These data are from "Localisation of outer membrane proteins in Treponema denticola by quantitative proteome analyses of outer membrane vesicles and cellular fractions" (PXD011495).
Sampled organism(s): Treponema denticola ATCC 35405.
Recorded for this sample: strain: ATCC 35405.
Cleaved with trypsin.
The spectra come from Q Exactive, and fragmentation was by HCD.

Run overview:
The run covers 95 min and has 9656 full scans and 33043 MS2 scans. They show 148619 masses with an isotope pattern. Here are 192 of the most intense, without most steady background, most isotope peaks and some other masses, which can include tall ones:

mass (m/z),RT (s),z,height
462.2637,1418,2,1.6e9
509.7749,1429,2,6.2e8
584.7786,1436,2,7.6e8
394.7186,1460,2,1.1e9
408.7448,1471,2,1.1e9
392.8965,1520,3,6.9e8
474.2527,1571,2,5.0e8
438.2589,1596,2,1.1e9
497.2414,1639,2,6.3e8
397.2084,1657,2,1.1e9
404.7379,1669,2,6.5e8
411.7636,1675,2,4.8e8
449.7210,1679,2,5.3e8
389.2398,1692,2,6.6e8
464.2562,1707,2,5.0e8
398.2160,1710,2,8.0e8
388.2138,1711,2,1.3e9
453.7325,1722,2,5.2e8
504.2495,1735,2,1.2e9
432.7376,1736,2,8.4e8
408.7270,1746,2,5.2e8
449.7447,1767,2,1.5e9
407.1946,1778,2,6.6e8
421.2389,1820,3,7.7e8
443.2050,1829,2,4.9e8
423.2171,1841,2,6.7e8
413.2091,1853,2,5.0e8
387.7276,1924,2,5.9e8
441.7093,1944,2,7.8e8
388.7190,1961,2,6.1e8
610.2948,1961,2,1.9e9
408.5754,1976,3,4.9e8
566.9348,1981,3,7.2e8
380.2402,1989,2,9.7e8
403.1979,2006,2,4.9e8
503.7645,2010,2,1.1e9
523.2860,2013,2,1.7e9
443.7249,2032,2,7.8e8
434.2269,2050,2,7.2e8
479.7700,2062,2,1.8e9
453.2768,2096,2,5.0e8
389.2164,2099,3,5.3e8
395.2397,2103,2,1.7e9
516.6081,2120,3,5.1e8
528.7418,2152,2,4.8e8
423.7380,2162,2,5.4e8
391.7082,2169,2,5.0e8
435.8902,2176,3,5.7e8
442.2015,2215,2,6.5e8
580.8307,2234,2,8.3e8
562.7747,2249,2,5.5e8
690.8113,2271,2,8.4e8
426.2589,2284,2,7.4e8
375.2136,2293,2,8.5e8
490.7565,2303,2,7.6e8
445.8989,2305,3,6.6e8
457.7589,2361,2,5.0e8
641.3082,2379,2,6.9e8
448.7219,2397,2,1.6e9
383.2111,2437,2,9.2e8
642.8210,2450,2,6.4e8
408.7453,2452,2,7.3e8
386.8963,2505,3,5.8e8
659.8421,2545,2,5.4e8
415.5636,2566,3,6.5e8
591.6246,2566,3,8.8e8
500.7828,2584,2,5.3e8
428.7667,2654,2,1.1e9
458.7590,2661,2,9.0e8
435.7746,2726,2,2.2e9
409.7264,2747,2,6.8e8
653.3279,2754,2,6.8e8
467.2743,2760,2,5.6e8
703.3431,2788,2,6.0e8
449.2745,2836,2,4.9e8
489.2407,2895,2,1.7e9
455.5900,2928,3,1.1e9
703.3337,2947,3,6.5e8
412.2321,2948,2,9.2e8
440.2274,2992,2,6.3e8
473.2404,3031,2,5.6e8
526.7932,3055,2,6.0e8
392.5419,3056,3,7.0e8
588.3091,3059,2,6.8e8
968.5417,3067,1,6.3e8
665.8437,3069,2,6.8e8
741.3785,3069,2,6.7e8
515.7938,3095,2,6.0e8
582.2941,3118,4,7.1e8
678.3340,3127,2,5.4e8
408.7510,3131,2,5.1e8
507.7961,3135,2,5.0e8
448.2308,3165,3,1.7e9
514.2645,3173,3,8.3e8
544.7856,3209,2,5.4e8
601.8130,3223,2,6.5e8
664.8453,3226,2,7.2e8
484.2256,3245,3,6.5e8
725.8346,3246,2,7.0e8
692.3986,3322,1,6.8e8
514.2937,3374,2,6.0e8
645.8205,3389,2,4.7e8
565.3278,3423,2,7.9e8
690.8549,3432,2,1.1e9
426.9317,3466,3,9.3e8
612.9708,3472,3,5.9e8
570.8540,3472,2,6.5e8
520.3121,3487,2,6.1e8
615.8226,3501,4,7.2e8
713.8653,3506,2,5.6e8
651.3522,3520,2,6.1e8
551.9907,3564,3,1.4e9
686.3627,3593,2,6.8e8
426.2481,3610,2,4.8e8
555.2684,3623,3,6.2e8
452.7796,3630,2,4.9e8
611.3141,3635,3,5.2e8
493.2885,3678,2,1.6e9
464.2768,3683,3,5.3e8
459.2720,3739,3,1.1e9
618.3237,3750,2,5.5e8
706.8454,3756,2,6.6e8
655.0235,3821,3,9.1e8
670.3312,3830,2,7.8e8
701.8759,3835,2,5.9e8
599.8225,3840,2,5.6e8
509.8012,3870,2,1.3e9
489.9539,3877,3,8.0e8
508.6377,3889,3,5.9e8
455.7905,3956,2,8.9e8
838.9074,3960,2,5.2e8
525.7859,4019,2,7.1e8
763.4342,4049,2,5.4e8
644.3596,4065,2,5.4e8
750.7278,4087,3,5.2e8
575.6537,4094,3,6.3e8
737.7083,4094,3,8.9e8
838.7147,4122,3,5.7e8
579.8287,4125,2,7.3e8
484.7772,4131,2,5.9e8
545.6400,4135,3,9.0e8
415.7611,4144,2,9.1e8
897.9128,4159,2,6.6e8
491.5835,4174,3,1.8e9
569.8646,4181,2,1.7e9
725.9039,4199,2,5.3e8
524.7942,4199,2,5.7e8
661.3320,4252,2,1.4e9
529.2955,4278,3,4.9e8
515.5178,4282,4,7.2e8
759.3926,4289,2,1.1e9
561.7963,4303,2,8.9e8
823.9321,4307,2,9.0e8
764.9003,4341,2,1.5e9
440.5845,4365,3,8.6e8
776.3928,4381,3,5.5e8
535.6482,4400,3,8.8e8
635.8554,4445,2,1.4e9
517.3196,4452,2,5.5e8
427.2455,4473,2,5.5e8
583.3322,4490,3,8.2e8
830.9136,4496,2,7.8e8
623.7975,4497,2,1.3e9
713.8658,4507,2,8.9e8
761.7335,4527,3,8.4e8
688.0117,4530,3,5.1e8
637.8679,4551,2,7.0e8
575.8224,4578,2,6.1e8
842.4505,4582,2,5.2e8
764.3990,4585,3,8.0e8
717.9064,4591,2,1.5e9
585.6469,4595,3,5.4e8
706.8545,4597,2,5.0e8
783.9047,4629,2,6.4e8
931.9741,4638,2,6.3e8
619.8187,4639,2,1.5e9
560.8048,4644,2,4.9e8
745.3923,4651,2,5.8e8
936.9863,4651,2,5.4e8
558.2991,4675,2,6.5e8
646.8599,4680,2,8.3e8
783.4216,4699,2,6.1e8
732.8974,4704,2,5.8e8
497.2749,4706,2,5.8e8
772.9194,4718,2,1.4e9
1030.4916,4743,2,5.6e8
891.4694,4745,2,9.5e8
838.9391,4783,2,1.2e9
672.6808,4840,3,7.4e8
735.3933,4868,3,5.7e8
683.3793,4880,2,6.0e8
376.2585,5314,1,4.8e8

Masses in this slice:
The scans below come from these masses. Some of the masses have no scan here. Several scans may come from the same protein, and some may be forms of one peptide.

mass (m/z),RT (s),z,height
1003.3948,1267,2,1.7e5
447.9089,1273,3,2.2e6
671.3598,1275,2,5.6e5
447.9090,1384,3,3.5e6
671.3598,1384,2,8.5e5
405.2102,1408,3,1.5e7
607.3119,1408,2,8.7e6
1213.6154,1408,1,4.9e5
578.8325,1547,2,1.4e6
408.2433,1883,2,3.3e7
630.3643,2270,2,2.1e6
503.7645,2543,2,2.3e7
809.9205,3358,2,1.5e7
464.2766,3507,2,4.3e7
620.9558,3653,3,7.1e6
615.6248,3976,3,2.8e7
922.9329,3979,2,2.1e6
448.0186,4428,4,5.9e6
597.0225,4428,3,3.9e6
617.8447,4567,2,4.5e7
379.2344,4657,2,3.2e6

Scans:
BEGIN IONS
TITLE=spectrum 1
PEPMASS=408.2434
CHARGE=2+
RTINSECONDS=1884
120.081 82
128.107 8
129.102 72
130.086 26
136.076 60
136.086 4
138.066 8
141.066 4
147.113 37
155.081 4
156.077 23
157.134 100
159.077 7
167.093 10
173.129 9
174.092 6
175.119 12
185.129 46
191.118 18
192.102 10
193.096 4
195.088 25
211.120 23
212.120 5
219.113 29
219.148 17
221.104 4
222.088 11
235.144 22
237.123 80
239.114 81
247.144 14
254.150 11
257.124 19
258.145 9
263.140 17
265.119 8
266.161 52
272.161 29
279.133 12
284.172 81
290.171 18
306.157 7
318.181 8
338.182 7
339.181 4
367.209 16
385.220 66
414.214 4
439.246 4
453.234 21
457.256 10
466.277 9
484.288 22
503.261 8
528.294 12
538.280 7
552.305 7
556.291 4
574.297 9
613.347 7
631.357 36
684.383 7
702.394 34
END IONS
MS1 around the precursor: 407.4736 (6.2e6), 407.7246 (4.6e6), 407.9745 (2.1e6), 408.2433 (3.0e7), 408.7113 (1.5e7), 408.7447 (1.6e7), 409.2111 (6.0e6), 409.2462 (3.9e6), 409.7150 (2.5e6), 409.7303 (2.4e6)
Annotated peaks:
y1	147.113
y2	284.172
y3	385.220
y4	484.288
y5	631.357
y6	702.394
b2	185.129
y1-18	129.102
y1-17	130.086
y2-18	266.161
y3-18	367.209
y4-18	466.277
y5-18	613.347
y6-18	684.383
a2	157.134
AFV internal	318.181
VTH internal	338.182
Imm-F	120.081
Candidate sequences:
1. IAFVTHK (confidence 0.98)
From: Lipoprotein (TDE_0324, Q73QW9)

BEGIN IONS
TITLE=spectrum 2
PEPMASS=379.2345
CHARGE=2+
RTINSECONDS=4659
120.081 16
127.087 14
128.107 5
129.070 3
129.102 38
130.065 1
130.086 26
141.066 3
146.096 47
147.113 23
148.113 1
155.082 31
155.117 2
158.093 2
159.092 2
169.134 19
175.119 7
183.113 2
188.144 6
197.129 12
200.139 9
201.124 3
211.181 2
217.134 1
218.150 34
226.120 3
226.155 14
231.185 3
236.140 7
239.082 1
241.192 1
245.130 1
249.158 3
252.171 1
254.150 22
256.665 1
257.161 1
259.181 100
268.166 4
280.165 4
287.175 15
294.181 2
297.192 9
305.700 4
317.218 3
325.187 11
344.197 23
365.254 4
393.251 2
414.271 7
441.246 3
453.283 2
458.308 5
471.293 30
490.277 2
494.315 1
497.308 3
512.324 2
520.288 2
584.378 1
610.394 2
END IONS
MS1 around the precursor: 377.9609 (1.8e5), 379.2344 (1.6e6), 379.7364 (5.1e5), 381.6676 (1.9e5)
Annotated peaks:
y1	147.113
y2	218.150
y3	317.218
y4	414.271
y5	471.293
y6	584.378
b2	287.175
b3	344.197
b4	441.246
y1-18	129.102
y1-17	130.086
y2-18	200.139
y2-17	201.124
a1	146.096
a2	259.181
GP-28 internal	127.087
GP internal	155.082
PV-28 internal	169.134
PV internal	197.129
GPV internal	254.150
LGP internal	268.166
GPVA internal	325.187
Imm-F	120.081
Candidate sequences:
1. (+26)-FLGPVAK (confidence 0.85)
From: Arginine/agmatine antiporter (TDE_0445, Q73QJ8)

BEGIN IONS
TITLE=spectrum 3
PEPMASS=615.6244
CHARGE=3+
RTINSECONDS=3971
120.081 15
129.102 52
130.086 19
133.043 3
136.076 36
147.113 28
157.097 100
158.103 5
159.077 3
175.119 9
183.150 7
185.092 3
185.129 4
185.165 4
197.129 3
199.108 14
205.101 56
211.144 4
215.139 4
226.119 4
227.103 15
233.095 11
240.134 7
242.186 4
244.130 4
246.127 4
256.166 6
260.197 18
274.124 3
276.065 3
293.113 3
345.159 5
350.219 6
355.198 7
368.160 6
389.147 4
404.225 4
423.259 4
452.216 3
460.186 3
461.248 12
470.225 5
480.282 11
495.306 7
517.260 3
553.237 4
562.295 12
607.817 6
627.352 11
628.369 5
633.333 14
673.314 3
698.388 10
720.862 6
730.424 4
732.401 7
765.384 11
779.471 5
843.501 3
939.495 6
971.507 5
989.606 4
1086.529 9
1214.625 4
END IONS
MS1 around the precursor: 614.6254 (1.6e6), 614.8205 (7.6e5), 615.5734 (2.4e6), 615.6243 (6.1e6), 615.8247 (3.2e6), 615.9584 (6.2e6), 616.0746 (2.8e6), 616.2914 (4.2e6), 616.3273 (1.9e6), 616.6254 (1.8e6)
Annotated peaks:
y1	147.113
y2	260.197
y3	423.259
y4	480.282
y5	627.352
y6	698.388
y8	971.507
y9	1086.529
y10	1214.625
y10^2+	607.817
y12^2+	720.862
b2	233.095
y1-18	129.102
y1-17	130.086
y2-18	242.186
a2	205.101
C(cam)LA internal	345.159
PEK internal	355.198
FGY internal	368.160
DC(cam)L internal	389.147
DC(cam)LA internal	460.186
DPEK internal	470.225
Imm-F	120.081
Imm-C(cam)	133.043
Imm-Y	136.076
Candidate sequences:
1. TMGDPEKDC(cam)LAFGYLK (confidence 0.99)
From: Lipoprotein (TDE_0324, Q73QW9)

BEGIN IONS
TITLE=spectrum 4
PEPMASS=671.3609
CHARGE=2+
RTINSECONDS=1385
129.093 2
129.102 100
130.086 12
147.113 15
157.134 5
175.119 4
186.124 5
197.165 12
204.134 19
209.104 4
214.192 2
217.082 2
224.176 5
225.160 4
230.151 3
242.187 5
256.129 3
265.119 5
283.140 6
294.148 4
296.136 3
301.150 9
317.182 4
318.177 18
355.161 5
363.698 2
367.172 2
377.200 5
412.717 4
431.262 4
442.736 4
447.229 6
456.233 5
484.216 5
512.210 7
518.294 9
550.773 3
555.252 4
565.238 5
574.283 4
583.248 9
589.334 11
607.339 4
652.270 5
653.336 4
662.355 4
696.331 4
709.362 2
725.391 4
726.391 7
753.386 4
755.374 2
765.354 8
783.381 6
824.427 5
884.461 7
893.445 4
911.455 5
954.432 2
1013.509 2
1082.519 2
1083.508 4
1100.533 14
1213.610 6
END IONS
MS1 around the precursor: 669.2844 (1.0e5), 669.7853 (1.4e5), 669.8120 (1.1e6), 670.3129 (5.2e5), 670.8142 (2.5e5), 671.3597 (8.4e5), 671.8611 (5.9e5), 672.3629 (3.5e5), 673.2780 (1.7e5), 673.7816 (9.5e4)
Annotated peaks:
y1	147.113
y2	204.134
y3	318.177
y4	431.262
y5	518.294
y6	589.334
y7	726.391
y7^2+	363.698
y9	884.461
y9^2+	442.736
y10	1013.509
y11	1100.533
y11^2+	550.773
y12	1213.610
b2	242.187
b7	753.386
b7^2+	377.200
b8	824.427
b8^2+	412.717
b9	911.455
b9^2+	456.233
y1-18	129.102
y1-17	130.086
y2-18	186.124
y3-17	301.150
y7-17	709.362
y11-18	1082.519
y11-17	1083.508
b2-18	224.176
b2-17	225.160
b9-18	893.445
b9-18^2+	447.229
a2	214.192
a7	725.391
parent-18^2+	662.355
HA internal	209.104
SE internal	217.082
TGH internal	296.136
TGHA internal	367.172
Candidate sequences:
1. KLSETGHASINGK (confidence 0.99)
From: Lipoprotein (TDE_0324, Q73QW9)

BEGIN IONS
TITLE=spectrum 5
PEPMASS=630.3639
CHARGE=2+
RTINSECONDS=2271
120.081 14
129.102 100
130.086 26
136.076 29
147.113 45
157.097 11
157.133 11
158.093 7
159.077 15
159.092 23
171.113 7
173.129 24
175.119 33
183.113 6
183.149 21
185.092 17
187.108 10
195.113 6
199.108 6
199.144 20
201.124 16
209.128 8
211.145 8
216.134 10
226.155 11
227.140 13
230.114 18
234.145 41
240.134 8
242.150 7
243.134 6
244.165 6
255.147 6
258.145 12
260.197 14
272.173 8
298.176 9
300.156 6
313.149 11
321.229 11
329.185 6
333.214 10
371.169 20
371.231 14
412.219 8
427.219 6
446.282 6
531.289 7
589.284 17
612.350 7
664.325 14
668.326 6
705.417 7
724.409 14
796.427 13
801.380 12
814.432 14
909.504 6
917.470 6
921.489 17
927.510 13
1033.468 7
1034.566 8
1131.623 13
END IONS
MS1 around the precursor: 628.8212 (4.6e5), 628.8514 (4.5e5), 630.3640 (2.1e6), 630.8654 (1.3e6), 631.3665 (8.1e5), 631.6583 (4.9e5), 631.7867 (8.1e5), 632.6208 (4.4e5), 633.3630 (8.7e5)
Annotated peaks:
y1	147.113
y2	234.145
y3	333.214
y7	705.417
y9	921.489
y10	1034.566
y11	1131.623
b2	226.155
b8	814.432
b9	927.510
y1-18	129.102
y1-17	130.086
y2-18	216.134
b2-17	209.128
b3-18	321.229
b8-18	796.427
b9-18	909.504
PLS internal	298.176
ASLV internal	371.231
PLSE internal	427.219
Candidate sequences:
1. KPLSETASLVSK (confidence 0.99)
From: tRNA-dihydrouridine synthase (TDE_0122, Q73RG6)

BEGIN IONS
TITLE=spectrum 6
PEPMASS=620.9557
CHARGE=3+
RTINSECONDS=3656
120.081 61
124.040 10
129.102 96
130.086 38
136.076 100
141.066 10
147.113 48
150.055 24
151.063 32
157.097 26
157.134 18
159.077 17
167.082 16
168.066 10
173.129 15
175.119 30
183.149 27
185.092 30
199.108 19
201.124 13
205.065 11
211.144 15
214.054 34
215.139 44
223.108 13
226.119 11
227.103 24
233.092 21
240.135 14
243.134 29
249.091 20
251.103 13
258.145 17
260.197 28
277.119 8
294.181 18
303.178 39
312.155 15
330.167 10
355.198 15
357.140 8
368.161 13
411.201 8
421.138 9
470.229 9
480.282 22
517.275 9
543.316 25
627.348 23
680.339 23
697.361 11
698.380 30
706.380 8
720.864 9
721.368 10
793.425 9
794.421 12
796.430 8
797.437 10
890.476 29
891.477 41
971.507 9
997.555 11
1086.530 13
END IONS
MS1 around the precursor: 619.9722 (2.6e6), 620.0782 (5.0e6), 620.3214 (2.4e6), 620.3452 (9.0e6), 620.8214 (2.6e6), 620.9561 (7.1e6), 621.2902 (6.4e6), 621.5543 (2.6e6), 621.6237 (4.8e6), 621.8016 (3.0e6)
Compared with scan 3, this peptide measures about 15.99 Da heavier. Recurring here: scan 3's y1, y2, y4, y5, y8, y9 and y12^2+. Shifted by that mass: scan 3's b2 to 249.091.
Annotated peaks:
y1	147.113
y2	260.197
y4	480.282
y5	627.348
y8	971.507
y9	1086.530
y12^2+	720.864
b2	249.091
b4	421.138
y1-18	129.102
y1-17	130.086
b2-64	185.092
b4-64	357.140
PEK internal	355.198
FGY internal	368.161
DPEK internal	470.229
Imm-F	120.081
Imm-Y	136.076
y12^2+ iso1	721.368
Candidate sequences:
1. TM(ox)GDPEKDC(cam)LAFGYLK (confidence 0.99)
From: Lipoprotein (TDE_0324, Q73QW9)

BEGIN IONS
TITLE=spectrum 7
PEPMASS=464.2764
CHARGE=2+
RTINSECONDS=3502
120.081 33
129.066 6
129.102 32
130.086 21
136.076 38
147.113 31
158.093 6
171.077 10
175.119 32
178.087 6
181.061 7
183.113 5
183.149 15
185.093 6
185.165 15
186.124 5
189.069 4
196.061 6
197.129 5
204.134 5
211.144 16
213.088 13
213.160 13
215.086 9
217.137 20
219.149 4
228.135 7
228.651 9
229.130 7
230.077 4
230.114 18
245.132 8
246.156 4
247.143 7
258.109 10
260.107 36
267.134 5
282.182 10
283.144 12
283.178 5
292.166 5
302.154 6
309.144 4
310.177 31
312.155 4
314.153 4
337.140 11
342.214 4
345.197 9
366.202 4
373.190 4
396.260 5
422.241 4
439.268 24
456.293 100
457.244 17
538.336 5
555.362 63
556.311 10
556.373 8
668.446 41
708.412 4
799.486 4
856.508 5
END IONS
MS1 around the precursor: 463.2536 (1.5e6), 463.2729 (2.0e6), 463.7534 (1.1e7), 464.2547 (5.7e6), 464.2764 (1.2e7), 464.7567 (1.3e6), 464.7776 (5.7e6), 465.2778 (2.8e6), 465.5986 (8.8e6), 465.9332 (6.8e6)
Annotated peaks:
y1	175.119
y2	246.156
y4	456.293
y4^2+	228.651
y5	555.362
y6	668.446
y7	799.486
y8	856.508
b2	129.066
b3	260.107
b4	373.190
y1-17	158.093
y2-17	229.130
y3-17	342.214
y4-17	439.268
y5-17	538.336
a4	345.197
PLA internal	282.182
GMI internal	302.154
Candidate sequences:
1. AGMIVPLAR (confidence 0.99)
From: Lipoprotein (TDE_0324, Q73QW9)

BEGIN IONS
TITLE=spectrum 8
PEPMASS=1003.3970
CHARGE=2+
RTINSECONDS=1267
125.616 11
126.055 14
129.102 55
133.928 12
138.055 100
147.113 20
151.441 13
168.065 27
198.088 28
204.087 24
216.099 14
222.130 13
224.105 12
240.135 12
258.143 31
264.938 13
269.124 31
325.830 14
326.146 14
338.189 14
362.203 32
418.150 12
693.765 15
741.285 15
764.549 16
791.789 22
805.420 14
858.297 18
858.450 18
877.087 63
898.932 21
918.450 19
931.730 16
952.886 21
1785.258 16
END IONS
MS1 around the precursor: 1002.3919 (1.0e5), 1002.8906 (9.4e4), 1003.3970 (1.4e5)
Annotated peaks: none made
Candidate sequences: no reliable match

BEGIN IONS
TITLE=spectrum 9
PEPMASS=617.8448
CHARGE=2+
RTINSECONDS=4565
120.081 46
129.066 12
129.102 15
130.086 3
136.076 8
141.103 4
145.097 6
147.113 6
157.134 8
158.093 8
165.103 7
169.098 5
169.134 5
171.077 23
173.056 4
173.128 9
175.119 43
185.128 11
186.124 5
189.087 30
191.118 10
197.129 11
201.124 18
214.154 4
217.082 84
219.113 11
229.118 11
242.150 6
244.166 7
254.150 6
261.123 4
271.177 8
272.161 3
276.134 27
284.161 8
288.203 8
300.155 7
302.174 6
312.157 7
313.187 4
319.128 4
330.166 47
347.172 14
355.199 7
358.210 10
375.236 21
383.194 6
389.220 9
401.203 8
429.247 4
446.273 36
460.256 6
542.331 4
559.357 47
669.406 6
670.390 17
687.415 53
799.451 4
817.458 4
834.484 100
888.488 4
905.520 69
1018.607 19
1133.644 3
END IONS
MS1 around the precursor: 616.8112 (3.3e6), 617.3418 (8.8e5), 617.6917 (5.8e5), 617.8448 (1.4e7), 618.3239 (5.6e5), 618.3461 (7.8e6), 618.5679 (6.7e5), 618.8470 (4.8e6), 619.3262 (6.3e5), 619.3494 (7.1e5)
Annotated peaks:
y1	175.119
y2	288.203
y3	375.236
y4	446.273
y5	559.357
y6	687.415
y7	834.484
y8	905.520
y9	1018.607
b2	217.082
b3	330.166
b4	401.203
y1-17	158.093
y2-17	271.177
y3-17	358.210
y4-17	429.247
y5-17	542.331
y6-18	669.406
y6-17	670.390
y7-17	817.458
y8-17	888.488
b3-18	312.157
b4-18	383.194
a2	189.087
a3	302.174
LA-28 internal	157.134
SL-28 internal	173.128
LA internal	185.128
AF-28 internal	191.118
SL internal	201.124
QL-28 internal	214.154
AF internal	219.113
DL internal	229.118
QL internal	242.150
LAS-18 internal	254.150
LAS internal	272.161
FQ internal	276.134
DLA internal	300.155
QLA internal	313.187
AFQ internal	347.172
FQL internal	389.220
LAFQ internal	460.256
Imm-F	120.081
Candidate sequences:
1. TDLAFQLASLR (confidence 0.99)
From: Lipoprotein (TDE_0324, Q73QW9)

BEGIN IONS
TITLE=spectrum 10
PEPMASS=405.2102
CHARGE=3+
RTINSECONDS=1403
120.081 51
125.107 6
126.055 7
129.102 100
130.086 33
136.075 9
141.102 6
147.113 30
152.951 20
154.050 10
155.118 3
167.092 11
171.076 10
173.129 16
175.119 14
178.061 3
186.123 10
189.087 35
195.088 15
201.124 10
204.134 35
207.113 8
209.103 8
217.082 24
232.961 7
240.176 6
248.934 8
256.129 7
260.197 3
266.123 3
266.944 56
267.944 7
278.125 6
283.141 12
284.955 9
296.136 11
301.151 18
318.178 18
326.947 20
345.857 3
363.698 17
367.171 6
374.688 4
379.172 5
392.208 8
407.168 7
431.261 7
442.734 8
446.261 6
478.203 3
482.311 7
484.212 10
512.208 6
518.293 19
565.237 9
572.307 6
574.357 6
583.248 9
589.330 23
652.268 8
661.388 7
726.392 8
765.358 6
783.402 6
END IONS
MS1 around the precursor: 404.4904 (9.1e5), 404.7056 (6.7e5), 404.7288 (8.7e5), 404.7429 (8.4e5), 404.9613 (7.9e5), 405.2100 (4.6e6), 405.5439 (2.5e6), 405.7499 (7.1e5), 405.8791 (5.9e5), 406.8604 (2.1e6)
Relative to scan 4, the neutral mass is about 128.10 Da lighter. Shared peaks include scan 4's y2, y3, y4, y5, y6, y7, y7^2+ and y9^2+.
Annotated peaks:
y1	147.113
y2	204.134
y3	318.178
y4	431.261
y5	518.293
y6	589.330
y7	726.392
y7^2+	363.698
y8^2+	392.208
y9^2+	442.734
b2	201.124
y1-18	129.102
y1-17	130.086
y2-18	186.123
y3-17	301.151
y6-17	572.307
b8-18	765.358
a2	173.129
GHA internal	266.123
TGH-18 internal	278.125
TGH internal	296.136
TGHA internal	367.171
Candidate sequences:
1. LSETGHASINGK (confidence 0.99)
From: Lipoprotein (TDE_0324, Q73QW9)

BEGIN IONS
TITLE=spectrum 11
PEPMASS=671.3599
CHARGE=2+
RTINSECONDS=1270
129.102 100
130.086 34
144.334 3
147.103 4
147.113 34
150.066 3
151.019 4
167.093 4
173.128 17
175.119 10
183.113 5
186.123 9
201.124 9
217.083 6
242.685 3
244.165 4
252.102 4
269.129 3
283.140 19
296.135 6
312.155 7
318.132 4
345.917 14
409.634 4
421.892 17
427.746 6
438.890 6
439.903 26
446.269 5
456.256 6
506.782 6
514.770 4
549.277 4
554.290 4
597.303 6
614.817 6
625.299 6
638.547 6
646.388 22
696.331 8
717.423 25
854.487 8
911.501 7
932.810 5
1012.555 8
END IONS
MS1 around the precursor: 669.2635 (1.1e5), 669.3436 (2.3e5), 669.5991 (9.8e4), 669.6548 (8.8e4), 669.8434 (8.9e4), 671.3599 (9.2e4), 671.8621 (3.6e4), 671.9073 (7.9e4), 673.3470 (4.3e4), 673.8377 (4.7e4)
Compared with scan 10, the neutral mass is about 128.10 Da heavier. Recurring here: that scan's b2 and y1. Shifted by that mass, divided by the ion's charge: scan 10's y3 to 446.269 (y4 here), y5 to 646.388 (y6 here), y6 to 717.423 (y7 here), y7 to 854.487 (y8 here), y7^2+ to 427.746 (y8^2+ here).
Annotated peaks:
y1	147.113
y4	446.269
y6	646.388
y7	717.423
y8	854.487
y8^2+	427.746
y9	911.501
y9^2+	456.256
y10	1012.555
y10^2+	506.782
y12^2+	614.817
b2	201.124
b6	625.299
b7	696.331
y1-18	129.102
y1-17	130.086
b2-18	183.113
b3-18	312.155
a2	173.128
a6	597.303
GK internal	186.123
SE internal	217.083
TGH internal	296.135
SET internal	318.132
Candidate sequences:
1. LSETGHASINGKK (confidence 0.99)
From: Lipoprotein (TDE_0324, Q73QW9)

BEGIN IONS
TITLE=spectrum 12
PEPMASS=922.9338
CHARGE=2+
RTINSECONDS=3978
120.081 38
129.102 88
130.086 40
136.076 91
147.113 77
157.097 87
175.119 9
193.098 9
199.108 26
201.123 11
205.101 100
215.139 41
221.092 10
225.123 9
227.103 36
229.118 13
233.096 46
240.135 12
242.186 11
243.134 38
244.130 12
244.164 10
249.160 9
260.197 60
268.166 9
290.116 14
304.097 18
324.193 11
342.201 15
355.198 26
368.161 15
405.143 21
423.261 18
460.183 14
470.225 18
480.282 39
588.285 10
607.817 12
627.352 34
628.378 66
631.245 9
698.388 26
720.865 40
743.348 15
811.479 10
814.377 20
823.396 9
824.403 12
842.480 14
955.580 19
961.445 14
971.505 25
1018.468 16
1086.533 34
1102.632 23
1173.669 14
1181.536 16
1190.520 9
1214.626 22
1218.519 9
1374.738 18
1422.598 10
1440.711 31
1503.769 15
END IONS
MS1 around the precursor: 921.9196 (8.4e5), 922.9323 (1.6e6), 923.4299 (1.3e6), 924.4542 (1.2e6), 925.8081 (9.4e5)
Same neutral mass as scan 3, at another charge and at about the same time. Recurring here: that scan's y4, y5, y6, y8, y9, y10, y10^2+ and y12^2+.
Annotated peaks:
y1	147.113
y2	260.197
y3	423.261
y4	480.282
y5	627.352
y6	698.388
y7	811.479
y8	971.505
y9	1086.533
y10	1214.626
y10^2+	607.817
y12	1440.711
y12^2+	720.865
b2	233.096
b3	290.116
b4	405.143
b6	631.245
b11	1218.519
b13	1422.598
y1-18	129.102
y1-17	130.086
y2-18	242.186
a2	205.101
a11	1190.520
GY-28 internal	193.098
PE-28 internal	199.108
GY internal	221.092
PE internal	227.103
KD internal	244.130
MGD internal	304.097
PEK internal	355.198
FGY internal	368.161
DC(cam)LA internal	460.183
DPEK internal	470.225
Imm-F	120.081
Imm-Y	136.076
Candidate sequences:
1. TMGDPEKDC(cam)LAFGYLK (confidence 0.99)
From: Lipoprotein (TDE_0324, Q73QW9)

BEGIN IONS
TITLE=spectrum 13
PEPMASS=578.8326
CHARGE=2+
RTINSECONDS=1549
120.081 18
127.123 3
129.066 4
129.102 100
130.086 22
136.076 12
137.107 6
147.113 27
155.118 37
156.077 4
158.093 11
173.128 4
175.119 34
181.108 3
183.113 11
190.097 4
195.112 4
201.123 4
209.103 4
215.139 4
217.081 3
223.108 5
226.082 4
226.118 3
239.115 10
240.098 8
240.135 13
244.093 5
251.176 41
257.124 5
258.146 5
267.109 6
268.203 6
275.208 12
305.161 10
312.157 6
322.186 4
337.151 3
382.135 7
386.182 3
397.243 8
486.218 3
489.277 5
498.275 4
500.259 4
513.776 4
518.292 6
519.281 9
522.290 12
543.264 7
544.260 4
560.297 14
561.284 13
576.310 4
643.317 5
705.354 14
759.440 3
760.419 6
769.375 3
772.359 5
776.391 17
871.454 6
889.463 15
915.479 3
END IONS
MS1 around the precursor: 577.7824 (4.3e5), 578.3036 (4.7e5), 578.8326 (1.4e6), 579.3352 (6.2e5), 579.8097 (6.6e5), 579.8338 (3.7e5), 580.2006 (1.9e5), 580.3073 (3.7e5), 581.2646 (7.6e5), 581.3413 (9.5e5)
Annotated peaks:
y1	147.113
y2	275.208
y4	518.292
y6	760.419
y7	889.463
b2	268.203
b3	397.243
y1-18	129.102
y1-17	130.086
y7-18	871.454
b2-17	251.176
ELEN internal	486.218
Candidate sequences:
1. (+26)-IKELENEKK (confidence 0.45)
From: Lipoprotein (TDE_0324, Q73QW9), if the peptide is right

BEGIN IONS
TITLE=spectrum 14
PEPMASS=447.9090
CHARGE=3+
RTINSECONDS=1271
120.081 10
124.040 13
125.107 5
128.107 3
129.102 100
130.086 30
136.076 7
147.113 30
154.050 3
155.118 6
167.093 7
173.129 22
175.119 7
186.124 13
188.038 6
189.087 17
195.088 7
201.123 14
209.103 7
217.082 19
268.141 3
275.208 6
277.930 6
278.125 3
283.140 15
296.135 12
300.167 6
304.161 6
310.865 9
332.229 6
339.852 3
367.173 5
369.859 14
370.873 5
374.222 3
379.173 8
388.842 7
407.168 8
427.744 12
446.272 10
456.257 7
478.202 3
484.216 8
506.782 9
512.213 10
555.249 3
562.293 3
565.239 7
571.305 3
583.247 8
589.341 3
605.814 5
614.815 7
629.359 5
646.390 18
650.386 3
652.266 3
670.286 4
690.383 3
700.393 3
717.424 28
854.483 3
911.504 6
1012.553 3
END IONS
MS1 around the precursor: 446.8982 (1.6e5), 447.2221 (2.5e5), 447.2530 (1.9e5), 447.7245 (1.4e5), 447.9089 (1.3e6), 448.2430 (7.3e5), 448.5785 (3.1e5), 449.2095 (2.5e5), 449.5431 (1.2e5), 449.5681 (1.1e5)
The same neutral mass as scan 11, at another charge and at about the same time. Shared peaks include scan 11's y7, y8, y8^2+, y9, y9^2+, y10, y10^2+ and y12^2+.
Annotated peaks:
y1	147.113
y2	275.208
y3	332.229
y4	446.272
y6	646.390
y7	717.424
y8	854.483
y8^2+	427.744
y9	911.504
y9^2+	456.257
y10	1012.553
y10^2+	506.782
y11^2+	571.305
y12^2+	614.815
b2	201.123
y1-18	129.102
y1-17	130.086
y6-17	629.359
y7-17	700.393
y11-18^2+	562.293
y12-18^2+	605.814
a2	173.129
TGH-18 internal	278.125
TGH internal	296.135
NGK internal	300.167
TGHA internal	367.173
Candidate sequences:
1. LSETGHASINGKK (confidence 0.99)
From: Lipoprotein (TDE_0324, Q73QW9)

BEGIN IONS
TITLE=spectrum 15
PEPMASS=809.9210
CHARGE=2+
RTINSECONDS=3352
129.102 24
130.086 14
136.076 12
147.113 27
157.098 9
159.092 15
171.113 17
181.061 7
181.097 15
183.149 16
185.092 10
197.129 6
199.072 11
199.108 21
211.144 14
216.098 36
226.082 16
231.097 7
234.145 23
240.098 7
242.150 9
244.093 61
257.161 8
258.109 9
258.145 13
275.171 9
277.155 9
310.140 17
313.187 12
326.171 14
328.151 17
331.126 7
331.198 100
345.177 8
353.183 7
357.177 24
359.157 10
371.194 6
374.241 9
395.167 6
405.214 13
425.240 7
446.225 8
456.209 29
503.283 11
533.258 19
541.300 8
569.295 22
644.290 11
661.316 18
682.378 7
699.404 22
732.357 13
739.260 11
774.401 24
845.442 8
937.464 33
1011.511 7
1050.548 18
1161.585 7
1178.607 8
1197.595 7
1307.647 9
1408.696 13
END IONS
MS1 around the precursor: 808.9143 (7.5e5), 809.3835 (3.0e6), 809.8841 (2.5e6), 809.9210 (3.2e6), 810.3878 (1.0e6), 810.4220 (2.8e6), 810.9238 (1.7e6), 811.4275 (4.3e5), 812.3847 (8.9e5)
Annotated peaks:
y1	147.113
y2	234.145
y3	331.198
y4	446.225
y5	533.258
y6	661.316
y7	774.401
y8	937.464
y9	1050.548
y10	1178.607
y11	1307.647
y12	1408.696
b2	211.144
b5	569.295
b6	682.378
b7	845.442
y1-18	129.102
y1-17	130.086
y3-18	313.187
y6-17	644.290
y10-17	1161.585
a2	183.149
a5	541.300
PS-28 internal	157.098
PT-28 internal	171.113
PT-18 internal	181.097
PS internal	185.092
PT internal	199.108
QS internal	216.098
TE internal	231.097
EQ-18 internal	240.098
QL internal	242.150
EQ internal	258.109
LY internal	277.155
PTE-18 internal	310.140
PTE internal	328.151
QSD internal	331.126
EQL-18 internal	353.183
TEQ internal	359.157
EQL internal	371.194
QLY internal	405.214
PTEQ internal	456.209
PTEQLY internal	732.357
Imm-Y	136.076
Candidate sequences:
1. IPTEQLYIQSDPSK (confidence 0.99)
From: Lipoprotein (TDE_0324, Q73QW9)

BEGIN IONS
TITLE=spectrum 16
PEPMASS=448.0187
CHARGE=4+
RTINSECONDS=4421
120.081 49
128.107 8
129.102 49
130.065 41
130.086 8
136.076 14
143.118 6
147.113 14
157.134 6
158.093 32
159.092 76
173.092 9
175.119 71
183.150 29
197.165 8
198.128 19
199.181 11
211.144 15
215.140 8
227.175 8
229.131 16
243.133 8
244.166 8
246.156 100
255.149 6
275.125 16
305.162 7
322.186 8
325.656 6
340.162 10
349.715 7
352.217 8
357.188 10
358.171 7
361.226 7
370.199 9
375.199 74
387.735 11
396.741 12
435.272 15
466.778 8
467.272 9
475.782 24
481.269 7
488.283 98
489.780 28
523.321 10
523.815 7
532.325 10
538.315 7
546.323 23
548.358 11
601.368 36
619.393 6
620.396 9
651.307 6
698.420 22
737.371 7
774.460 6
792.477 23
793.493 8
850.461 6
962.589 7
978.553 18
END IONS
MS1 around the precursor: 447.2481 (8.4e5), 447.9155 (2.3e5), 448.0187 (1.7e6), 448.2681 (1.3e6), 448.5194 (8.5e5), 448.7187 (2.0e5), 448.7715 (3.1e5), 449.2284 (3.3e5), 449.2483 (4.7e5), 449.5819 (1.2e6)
Annotated peaks:
y1	175.119
y2	246.156
y3	375.199
y4	488.283
y5	601.368
y6	698.420
y6^2+	349.715
b6^2+	361.226
b7	792.477
b7^2+	396.741
b8	978.553
b8^2+	489.780
b9^2+	546.323
y1-17	158.093
y2-17	229.131
y3-18	357.188
y3-17	358.171
y7-18	793.493
b6-18^2+	352.217
b7-18	774.460
b7-18^2+	387.735
b8-17^2+	481.269
TA internal	173.092
LP-28 internal	183.150
LL-28 internal	199.181
LP internal	211.144
IE-28 internal	215.140
LL internal	227.175
IE internal	243.133
Imm-W	159.092
Candidate sequences:
1. KLLQHTAWLPLIEAR (confidence 0.99)
From: Lipoprotein (TDE_0324, Q73QW9)

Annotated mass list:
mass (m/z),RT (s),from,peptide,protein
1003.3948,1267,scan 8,unlabelled,-
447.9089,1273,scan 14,LSETGHASINGKK,Lipoprotein (Q73QW9)
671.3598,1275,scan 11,LSETGHASINGKK,Lipoprotein (Q73QW9)
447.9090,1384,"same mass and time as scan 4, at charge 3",KLSETGHASINGK,Lipoprotein (Q73QW9)
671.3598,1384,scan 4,KLSETGHASINGK,Lipoprotein (Q73QW9)
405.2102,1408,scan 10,LSETGHASINGK,Lipoprotein (Q73QW9)
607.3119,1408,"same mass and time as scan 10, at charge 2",LSETGHASINGK,Lipoprotein (Q73QW9)
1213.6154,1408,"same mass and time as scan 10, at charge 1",LSETGHASINGK,Lipoprotein (Q73QW9)
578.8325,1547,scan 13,(+26)-IKELENEKK (only a guess),"Lipoprotein (Q73QW9), if the peptide is right"
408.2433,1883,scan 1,IAFVTHK,Lipoprotein (Q73QW9)
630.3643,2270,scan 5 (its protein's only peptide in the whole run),KPLSETASLVSK,tRNA-dihydrouridine synthase (Q73RG6) (rests on one peptide)
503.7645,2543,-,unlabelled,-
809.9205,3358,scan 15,IPTEQLYIQSDPSK,Lipoprotein (Q73QW9)
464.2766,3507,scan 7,AGMIVPLAR,Lipoprotein (Q73QW9)
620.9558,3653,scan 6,TM(ox)GDPEKDC(cam)LAFGYLK,Lipoprotein (Q73QW9)
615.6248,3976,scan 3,TMGDPEKDC(cam)LAFGYLK,Lipoprotein (Q73QW9)
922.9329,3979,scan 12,TMGDPEKDC(cam)LAFGYLK,Lipoprotein (Q73QW9)
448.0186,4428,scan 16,KLLQHTAWLPLIEAR,Lipoprotein (Q73QW9)
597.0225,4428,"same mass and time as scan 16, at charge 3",KLLQHTAWLPLIEAR,Lipoprotein (Q73QW9)
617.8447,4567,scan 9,TDLAFQLASLR,Lipoprotein (Q73QW9)
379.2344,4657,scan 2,(+26)-FLGPVAK,Arginine/agmatine antiporter (Q73QJ8)

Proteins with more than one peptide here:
- Scans 1, 3, 4, 6, 7, 9, 10, 11, 12, 14, 15 and 16: 9 peptides of Lipoprotein (TDE_0324, Q73QW9). These scans cover residues 32-45, 50-79, 106-116, 136-142, 159-167 and 183-197 of its 206 residues. Scan 13 may belong here too.